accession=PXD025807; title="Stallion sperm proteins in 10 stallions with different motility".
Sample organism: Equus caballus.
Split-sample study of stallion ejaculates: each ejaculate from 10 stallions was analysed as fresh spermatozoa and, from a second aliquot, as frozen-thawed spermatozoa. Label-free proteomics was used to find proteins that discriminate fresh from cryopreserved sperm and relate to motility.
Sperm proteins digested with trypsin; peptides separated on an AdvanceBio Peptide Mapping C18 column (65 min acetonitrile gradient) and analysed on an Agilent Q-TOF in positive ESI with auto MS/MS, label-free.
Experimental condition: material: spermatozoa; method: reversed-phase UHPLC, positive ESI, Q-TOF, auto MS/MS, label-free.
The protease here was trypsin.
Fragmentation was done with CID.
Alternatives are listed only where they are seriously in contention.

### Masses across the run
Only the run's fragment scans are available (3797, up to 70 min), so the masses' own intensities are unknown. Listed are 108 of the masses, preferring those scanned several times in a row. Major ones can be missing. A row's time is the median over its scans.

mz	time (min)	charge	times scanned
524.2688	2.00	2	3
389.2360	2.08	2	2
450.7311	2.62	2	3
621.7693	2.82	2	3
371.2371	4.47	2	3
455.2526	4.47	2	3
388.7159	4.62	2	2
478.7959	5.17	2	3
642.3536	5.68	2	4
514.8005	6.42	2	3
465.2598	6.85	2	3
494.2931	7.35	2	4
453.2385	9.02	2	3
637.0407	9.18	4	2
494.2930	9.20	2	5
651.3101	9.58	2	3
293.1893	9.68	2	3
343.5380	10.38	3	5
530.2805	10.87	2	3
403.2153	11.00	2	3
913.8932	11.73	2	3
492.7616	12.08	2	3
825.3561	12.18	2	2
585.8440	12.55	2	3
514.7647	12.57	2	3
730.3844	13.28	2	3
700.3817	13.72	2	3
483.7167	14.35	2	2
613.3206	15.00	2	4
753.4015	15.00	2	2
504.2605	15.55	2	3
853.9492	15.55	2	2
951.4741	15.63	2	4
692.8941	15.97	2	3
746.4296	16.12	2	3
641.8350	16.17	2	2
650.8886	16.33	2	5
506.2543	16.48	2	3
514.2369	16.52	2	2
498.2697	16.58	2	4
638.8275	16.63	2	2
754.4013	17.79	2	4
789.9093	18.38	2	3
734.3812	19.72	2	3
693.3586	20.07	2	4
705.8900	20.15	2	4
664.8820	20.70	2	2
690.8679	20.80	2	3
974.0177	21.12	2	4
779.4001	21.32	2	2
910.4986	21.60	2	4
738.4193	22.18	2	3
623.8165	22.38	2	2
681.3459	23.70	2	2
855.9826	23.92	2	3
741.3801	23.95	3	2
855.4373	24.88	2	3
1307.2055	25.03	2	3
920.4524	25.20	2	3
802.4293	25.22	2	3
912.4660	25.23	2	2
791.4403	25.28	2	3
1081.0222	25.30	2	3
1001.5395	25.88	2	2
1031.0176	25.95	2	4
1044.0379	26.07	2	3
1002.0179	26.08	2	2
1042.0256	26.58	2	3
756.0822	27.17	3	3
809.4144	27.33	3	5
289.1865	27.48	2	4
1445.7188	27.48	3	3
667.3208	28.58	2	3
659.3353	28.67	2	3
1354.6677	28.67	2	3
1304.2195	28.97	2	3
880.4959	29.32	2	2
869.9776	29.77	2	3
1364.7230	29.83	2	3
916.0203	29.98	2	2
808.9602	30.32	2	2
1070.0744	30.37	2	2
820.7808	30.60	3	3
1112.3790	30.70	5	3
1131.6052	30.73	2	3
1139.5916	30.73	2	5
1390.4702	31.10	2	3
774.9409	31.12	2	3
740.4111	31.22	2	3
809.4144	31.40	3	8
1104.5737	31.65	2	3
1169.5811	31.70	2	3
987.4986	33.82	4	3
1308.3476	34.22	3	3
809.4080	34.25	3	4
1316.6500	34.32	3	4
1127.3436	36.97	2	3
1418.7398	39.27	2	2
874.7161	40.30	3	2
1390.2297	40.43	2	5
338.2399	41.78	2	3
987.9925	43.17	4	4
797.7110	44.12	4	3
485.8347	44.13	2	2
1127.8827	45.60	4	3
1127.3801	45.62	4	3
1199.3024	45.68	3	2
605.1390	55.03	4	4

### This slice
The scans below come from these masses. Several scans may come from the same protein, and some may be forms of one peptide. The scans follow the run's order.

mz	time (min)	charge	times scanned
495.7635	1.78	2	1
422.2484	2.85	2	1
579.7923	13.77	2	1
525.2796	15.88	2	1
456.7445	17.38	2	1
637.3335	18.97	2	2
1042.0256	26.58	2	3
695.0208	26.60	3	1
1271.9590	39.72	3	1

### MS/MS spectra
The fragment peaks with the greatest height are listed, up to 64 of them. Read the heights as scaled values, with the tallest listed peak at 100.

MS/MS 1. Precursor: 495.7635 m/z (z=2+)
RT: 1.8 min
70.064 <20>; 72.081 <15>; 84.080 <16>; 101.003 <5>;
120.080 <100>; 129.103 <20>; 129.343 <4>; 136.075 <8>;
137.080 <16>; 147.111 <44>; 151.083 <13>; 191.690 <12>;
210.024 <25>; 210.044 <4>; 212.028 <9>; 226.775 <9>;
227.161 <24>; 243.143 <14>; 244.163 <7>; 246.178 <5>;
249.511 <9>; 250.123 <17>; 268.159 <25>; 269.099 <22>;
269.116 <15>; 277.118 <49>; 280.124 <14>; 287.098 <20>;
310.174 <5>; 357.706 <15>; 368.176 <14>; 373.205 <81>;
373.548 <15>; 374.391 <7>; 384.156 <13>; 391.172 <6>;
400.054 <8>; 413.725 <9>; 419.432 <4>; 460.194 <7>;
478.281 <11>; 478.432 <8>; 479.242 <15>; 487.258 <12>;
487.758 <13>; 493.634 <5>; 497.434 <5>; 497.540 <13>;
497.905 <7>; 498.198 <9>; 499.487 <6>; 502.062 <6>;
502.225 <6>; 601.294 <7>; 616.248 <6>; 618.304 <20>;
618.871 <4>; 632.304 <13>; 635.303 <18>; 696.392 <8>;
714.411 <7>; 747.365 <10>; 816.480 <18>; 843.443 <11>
Peptide: FELDIEPK
Confidence in the match: 0.25
Runners-up: something else (0.75)
Ion assignments: 147.111: y1 | 244.163: y2 | 373.205: y3 | 714.411: y6 | 357.706: y6²⁺ | 843.443: y7 | 277.118: b2 | 618.304: b5 | 747.365: b6 | 129.103: y1-H2O | 696.392: y6-H2O | 70.064: P immonium | 84.080: K-NH3 immonium | 120.080: F immonium

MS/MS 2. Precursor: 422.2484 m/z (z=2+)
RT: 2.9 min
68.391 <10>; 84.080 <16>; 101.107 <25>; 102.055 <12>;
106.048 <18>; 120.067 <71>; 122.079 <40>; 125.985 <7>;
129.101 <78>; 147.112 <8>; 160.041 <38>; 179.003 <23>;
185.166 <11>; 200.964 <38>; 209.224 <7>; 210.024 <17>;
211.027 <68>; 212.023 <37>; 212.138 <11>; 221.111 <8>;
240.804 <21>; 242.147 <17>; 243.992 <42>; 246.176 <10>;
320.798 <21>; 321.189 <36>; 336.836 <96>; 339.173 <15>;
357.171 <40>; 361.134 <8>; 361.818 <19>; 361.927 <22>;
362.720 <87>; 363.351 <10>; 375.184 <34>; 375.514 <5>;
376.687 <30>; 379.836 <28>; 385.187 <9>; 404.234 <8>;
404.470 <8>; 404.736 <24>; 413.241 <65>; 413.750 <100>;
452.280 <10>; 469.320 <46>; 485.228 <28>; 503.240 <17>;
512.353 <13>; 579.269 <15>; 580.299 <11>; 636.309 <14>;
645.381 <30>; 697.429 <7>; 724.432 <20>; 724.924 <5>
Peptide: KVLQPGTT
Confidence in the match: 0.90
Ion assignments: 120.067: y1 | 221.111: y2 | 375.184: y4 | 503.240: y5 | 469.320: b4 | 724.432: b7 | 362.720: b7²⁺ | 102.055: y1-H2O | 357.171: y4-H2O | 485.228: y5-H2O | 452.280: b4-NH3 | 101.107: a1 | 413.241: precursor-H2O²⁺ | 84.080: K-NH3 immonium

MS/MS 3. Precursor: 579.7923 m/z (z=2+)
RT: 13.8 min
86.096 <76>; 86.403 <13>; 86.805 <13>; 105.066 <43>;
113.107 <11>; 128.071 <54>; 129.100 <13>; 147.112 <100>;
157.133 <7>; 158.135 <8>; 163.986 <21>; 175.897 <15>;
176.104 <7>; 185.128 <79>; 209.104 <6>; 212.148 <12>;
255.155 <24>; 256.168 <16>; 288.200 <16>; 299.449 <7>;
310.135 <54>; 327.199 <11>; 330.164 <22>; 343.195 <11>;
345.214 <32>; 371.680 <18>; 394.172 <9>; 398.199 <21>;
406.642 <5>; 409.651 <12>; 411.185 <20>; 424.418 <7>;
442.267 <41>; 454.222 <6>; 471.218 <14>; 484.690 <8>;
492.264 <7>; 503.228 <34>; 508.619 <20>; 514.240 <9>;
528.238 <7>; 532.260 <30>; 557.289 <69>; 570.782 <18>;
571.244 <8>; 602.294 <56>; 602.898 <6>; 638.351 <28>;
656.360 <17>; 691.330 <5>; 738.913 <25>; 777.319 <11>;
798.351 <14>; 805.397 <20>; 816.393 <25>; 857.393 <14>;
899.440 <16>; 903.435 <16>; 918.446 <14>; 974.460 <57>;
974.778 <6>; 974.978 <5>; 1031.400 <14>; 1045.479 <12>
Peptide: LAASC(cam)VPDPTK
Confidence in the match: 0.99
Ion assignments: 147.112: y1 | 345.214: y3 | 557.289: y5 | 656.360: y6 | 816.393: y7 | 903.435: y8 | 974.460: y9 | 1045.479: y10 | 185.128: b2 | 256.168: b3 | 343.195: b4 | 503.228: b5 | 602.294: b6 | 327.199: y3-H2O | 638.351: y6-H2O | 514.240: y10-H2O²⁺ | 157.133: a2 | 570.782: precursor-H2O²⁺ | 411.185: PDPT internal | 86.096: L/I immonium

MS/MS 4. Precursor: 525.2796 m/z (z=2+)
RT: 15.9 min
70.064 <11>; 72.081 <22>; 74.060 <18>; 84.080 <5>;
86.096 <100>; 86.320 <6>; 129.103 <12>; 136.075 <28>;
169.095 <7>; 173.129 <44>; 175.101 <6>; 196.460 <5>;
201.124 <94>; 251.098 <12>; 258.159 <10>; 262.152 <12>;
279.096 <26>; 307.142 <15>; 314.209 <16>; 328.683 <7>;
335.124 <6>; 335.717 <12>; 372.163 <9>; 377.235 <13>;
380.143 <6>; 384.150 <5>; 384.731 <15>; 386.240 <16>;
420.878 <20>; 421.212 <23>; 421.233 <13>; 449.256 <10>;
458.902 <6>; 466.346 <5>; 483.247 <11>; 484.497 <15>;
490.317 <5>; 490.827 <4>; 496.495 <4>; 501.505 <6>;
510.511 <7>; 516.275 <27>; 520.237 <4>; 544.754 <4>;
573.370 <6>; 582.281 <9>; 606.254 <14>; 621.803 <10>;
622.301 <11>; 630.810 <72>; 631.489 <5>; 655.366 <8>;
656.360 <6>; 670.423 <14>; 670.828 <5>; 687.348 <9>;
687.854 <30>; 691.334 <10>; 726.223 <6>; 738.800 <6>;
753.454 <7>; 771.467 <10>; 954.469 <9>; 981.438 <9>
Peptide: YDTPVLVSR
Confidence in the match: 0.90
Ion assignments: 262.152: y2 | 573.370: y5 | 670.423: y6 | 335.717: y6²⁺ | 771.467: y7 | 386.240: y7²⁺ | 279.096: b2 | 380.143: b3 | 753.454: y7-H2O | 377.235: y7-H2O²⁺ | 251.098: a2 | 516.275: precursor-H2O²⁺ | 70.064: P immonium | 72.081: V immonium | 74.060: T immonium | 86.096: L/I immonium | 136.075: Y immonium

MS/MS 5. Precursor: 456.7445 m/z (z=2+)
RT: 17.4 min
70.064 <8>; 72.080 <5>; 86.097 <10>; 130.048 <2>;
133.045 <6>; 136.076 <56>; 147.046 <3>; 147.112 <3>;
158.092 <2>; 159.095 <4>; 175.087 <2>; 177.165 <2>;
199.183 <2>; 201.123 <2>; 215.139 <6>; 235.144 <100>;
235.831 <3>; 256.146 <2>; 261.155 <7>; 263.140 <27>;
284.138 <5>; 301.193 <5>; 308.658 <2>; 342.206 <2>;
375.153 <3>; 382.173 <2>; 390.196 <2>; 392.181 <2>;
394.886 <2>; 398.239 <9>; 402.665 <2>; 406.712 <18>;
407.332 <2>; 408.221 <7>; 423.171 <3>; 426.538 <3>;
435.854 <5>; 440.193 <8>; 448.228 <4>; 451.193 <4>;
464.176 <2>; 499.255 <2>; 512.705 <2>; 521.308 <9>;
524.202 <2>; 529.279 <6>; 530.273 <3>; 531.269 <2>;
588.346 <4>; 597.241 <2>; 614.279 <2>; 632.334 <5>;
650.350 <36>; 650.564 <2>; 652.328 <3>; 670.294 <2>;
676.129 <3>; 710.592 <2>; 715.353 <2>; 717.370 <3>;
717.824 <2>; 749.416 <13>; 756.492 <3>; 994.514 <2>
Peptide: YVELFNK
Confidence in the match: 0.99
Ion assignments: 147.112: y1 | 261.155: y2 | 408.221: y3 | 521.308: y4 | 650.350: y5 | 749.416: y6 | 263.140: b2 | 392.181: b3 | 652.328: b5 | 632.334: y5-H2O | 235.144: a2 | 448.228: precursor-NH3²⁺ | 72.080: V immonium | 86.097: L/I immonium | 136.076: Y immonium

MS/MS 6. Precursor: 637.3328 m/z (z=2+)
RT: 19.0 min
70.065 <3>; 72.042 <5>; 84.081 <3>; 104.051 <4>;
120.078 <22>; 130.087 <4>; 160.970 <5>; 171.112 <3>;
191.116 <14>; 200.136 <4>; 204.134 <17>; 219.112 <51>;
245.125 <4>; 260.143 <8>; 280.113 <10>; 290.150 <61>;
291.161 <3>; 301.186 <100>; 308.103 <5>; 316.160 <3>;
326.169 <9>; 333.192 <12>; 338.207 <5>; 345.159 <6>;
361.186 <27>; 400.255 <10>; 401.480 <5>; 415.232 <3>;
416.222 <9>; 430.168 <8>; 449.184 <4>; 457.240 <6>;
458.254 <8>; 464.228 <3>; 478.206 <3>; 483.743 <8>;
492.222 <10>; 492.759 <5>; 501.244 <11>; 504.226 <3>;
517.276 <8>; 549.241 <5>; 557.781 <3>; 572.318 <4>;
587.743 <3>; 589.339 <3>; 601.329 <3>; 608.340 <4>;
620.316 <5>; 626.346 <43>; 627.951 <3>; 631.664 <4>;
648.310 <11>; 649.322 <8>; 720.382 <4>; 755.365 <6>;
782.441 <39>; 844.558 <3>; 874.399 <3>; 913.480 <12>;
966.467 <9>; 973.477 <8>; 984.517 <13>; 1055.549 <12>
Peptide: FAAAMGVPEVPGK
Confidence in the match: 0.99
Ion assignments: 204.134: y2 | 301.186: y3 | 400.255: y4 | 626.346: y6 | 782.441: y8 | 913.480: y9 | 457.240: y9²⁺ | 984.517: y10 | 492.759: y10²⁺ | 1055.549: y11 | 219.112: b2 | 290.150: b3 | 361.186: b4 | 492.222: b5 | 549.241: b6 | 648.310: b7 | 874.399: b9 | 973.477: b10 | 130.087: y1-NH3 | 608.340: y6-H2O | 191.116: a2 | 333.192: a4 | 464.228: a5 | 620.316: a7 | 326.169: VPE internal | 345.159: AAAM internal | 70.065: P immonium | 84.081: K-NH3 immonium | 104.051: M immonium | 120.078: F immonium

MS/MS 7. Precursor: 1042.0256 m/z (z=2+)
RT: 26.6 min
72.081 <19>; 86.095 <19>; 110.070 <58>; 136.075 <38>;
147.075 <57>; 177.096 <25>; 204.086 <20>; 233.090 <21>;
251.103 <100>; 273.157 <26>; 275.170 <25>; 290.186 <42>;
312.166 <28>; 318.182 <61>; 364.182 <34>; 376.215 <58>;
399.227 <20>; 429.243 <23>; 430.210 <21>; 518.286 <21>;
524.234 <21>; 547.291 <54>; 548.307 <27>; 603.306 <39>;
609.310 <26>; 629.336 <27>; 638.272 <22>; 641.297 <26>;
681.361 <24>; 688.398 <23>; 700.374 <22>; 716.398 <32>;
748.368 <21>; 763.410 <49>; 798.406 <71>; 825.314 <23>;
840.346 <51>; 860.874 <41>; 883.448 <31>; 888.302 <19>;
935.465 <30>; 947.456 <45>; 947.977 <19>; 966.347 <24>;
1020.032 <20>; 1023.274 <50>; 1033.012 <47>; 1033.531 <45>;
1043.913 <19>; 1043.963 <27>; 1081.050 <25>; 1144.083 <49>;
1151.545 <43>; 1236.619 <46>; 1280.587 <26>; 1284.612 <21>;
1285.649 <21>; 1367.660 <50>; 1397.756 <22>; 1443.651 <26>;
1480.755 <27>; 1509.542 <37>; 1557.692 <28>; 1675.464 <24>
Peptide: FGIVEGLMTTVHSYTATQK
Confidence in the match: 0.99
Ion assignments: 275.170: y2 | 376.215: y3 | 548.307: y5 | 798.406: y7 | 935.465: y8 | 1236.619: y11 | 1367.660: y12 | 1480.755: y13 | 883.448: y16²⁺ | 318.182: b3 | 603.306: b6 | 716.398: b7 | 1285.649: b12 | 429.243: y4-H2O | 290.186: a3 | 1033.012: precursor-H2O²⁺ | 1033.531: precursor-NH3²⁺ | 399.227: GIVE internal | 72.081: V immonium | 86.095: L/I immonium | 110.070: H immonium | 136.075: Y immonium

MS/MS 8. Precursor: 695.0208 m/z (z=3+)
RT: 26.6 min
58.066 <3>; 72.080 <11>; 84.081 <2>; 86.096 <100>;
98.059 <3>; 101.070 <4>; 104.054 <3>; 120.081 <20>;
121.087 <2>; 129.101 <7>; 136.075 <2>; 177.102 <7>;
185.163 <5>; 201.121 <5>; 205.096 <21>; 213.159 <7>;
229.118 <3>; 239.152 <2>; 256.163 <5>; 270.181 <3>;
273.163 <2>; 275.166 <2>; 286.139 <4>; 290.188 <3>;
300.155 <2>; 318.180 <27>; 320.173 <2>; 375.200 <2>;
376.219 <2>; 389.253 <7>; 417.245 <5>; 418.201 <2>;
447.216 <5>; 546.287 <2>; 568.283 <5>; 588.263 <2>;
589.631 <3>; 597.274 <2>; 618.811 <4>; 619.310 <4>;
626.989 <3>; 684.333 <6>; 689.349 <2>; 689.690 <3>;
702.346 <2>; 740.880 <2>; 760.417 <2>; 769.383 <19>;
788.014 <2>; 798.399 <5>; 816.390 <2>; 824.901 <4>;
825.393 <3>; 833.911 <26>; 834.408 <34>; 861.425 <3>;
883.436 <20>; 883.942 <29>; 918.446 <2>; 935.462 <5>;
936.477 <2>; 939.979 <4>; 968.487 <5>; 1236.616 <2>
The same neutral mass as scan 7, at another charge and at about the same time. The peaks in common include that scan's b3, y2, y3, y7, y8, y11 and y16²⁺.
Peptide: FGIVEGLMTTVHSYTATQK
Confidence in the match: 0.99
Ion assignments: 275.166: y2 | 376.219: y3 | 798.399: y7 | 935.462: y8 | 568.283: y10²⁺ | 1236.616: y11 | 618.811: y11²⁺ | 684.333: y12²⁺ | 740.880: y13²⁺ | 769.383: y14²⁺ | 833.911: y15²⁺ | 883.436: y16²⁺ | 939.979: y17²⁺ | 626.989: y17³⁺ | 968.487: y18²⁺ | 205.096: b2 | 318.180: b3 | 417.245: b4 | 546.287: b5 | 129.101: y1-H2O | 918.446: y8-NH3 | 824.901: y15-H2O²⁺ | 825.393: y15-NH3²⁺ | 177.102: a2 | 290.188: a3 | 389.253: a4 | 689.349: precursor-NH3³⁺ | 185.163: IV-CO internal | 201.121: TV internal | 213.159: IV internal | 229.118: VE internal | 270.181: GIV internal | 286.139: VEG internal | 300.155: EGL internal | 72.080: V immonium | 84.081: K-NH3 immonium | 86.096: L/I immonium | 101.070: Q immonium | 104.054: M immonium | 120.081: F immonium | 136.075: Y immonium | 619.310: y11²⁺ iso1 | 689.690: precursor-NH3³⁺ iso1 | 834.408: y15²⁺ iso1 | 883.942: y16²⁺ iso1

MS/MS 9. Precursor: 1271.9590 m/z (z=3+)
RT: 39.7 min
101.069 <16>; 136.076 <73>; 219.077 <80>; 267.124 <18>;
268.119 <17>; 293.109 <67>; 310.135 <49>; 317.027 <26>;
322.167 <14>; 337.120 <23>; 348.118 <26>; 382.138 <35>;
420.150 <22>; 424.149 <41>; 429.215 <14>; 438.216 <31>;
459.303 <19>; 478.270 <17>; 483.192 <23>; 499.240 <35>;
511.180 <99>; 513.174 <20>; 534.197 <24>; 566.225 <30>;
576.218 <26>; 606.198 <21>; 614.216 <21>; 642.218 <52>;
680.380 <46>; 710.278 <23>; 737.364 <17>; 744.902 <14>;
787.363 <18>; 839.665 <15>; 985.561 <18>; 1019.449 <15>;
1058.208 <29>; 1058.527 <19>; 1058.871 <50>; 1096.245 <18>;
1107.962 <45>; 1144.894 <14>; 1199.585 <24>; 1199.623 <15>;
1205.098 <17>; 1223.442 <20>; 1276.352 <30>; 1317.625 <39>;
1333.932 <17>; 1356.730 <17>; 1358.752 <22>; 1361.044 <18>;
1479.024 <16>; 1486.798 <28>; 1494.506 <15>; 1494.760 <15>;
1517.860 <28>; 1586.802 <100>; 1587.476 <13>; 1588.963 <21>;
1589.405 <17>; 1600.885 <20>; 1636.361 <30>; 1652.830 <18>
Peptide: SMYEMPSLEQDLEQLYQELQPLYLNLHAYVR
Confidence in the match: 0.90
Ion assignments: 1358.752: y11 | 1486.798: y12 | 1494.760: y24²⁺ | 1586.802: y26²⁺ | 1144.894: y28³⁺ | 219.077: b2 | 382.138: b3 | 511.180: b4 | 642.218: b5 | 424.149: MYE internal | 429.215: MPSL internal | 478.270: LNLH internal | 101.069: Q immonium | 136.076: Y immonium

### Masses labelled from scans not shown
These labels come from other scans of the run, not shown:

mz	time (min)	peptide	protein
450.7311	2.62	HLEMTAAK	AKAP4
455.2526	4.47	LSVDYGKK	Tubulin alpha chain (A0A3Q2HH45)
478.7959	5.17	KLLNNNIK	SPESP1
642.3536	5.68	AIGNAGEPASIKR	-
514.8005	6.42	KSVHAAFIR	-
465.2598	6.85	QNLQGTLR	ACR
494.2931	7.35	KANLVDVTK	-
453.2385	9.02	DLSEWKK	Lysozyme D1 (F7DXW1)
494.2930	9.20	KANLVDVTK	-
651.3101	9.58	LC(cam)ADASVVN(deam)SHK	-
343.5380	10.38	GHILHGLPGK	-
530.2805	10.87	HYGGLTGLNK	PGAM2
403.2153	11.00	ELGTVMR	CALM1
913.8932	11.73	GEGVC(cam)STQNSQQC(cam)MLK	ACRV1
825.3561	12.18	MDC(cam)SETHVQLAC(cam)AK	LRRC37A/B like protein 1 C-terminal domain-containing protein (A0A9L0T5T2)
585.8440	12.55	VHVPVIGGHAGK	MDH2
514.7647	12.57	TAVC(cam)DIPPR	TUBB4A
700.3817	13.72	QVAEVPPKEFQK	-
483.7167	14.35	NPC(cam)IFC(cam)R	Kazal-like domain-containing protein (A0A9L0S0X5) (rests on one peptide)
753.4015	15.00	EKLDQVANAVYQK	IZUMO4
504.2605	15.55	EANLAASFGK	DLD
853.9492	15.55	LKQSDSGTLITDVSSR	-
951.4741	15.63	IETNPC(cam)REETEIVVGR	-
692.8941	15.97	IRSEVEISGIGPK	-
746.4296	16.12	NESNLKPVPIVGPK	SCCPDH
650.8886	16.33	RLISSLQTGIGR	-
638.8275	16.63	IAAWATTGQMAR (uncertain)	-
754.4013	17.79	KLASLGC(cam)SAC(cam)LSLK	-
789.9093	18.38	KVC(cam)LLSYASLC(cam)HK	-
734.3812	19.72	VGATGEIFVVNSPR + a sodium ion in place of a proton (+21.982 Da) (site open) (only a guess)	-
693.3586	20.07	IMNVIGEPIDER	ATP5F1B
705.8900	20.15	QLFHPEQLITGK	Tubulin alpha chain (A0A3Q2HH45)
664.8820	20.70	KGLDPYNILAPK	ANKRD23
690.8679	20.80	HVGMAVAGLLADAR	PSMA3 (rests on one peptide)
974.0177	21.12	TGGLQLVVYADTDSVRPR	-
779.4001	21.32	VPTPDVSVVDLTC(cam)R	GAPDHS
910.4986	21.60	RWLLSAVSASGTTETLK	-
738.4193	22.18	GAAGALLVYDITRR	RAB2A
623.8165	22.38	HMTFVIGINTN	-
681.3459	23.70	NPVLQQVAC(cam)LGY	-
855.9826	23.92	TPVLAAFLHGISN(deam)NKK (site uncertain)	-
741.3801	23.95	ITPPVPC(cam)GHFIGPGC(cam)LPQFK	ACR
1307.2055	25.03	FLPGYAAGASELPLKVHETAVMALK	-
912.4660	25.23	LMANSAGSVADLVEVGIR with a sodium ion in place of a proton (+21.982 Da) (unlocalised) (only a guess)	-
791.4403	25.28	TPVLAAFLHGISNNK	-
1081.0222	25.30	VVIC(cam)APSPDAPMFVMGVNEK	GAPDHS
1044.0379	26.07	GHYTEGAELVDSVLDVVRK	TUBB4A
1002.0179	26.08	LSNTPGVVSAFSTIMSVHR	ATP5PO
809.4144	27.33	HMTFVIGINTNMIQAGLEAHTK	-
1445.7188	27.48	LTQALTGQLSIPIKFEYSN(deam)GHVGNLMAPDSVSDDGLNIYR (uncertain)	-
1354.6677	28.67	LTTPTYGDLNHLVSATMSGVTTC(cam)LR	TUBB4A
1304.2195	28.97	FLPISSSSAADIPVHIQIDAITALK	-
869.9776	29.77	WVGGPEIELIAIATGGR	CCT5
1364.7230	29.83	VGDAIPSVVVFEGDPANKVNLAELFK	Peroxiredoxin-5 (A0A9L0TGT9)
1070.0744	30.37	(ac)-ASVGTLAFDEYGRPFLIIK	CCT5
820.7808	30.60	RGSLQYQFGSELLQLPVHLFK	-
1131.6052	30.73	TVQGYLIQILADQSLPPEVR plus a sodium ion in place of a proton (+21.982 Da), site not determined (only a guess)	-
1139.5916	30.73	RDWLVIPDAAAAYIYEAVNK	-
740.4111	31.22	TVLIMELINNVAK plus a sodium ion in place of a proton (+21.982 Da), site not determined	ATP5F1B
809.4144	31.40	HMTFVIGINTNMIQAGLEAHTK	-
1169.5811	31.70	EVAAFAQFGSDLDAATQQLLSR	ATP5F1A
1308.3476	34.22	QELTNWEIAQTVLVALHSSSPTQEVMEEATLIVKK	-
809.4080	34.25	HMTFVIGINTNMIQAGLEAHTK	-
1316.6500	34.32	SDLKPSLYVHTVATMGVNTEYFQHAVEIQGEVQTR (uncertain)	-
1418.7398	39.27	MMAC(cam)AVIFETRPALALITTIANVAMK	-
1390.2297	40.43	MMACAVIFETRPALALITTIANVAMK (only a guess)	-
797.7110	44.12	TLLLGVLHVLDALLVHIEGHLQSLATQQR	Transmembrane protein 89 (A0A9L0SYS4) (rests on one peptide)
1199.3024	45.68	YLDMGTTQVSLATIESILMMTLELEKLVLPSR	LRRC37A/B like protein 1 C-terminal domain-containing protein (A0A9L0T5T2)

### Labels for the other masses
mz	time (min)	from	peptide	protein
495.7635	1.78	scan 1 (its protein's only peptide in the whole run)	FELDIEPK (only a guess)	TMEM259, if the peptide is right (rests on one peptide)
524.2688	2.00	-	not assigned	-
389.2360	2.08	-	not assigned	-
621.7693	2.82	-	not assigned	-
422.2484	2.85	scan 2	KVLQPGTT	SPACA9
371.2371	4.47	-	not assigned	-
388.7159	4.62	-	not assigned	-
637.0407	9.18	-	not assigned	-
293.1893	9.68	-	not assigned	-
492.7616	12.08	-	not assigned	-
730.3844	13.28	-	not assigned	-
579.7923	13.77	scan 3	LAASC(cam)VPDPTK	DNALI1
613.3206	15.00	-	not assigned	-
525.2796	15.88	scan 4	YDTPVLVSR	DNALI1
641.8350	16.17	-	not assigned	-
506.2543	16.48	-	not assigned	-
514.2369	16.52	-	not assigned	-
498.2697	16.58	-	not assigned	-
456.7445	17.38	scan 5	YVELFNK	ACE
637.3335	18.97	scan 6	FAAAMGVPEVPGK	ASRGL1
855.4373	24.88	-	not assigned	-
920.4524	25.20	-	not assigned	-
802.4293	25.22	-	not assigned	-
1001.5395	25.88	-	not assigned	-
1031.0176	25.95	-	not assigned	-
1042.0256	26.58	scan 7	FGIVEGLMTTVHSYTATQK	GAPDHS
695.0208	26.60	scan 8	FGIVEGLMTTVHSYTATQK	GAPDHS
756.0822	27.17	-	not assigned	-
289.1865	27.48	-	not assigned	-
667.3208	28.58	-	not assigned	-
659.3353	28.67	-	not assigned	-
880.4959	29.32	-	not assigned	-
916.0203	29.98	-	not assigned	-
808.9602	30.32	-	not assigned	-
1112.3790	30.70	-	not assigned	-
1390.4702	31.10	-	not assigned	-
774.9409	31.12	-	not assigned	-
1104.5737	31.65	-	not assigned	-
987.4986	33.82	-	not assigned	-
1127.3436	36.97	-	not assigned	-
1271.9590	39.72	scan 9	SMYEMPSLEQDLEQLYQELQPLYLNLHAYVR	ACE
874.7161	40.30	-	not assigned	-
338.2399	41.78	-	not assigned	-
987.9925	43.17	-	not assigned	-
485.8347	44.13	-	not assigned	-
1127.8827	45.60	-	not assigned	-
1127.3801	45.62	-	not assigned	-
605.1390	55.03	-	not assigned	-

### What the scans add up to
- Scans 3 and 4: 2 peptides of Axonemal dynein light intermediate polypeptide 1 (DNALI1, F7DKP4). These scans cover residues 11-19 and 52-62 of its 257 residues.
- Scans 5 and 9: 2 peptides of Angiotensin-converting enzyme (ACE, F6ZSR4). These scans cover residues 825-831 and 847-877 of its 1326 residues.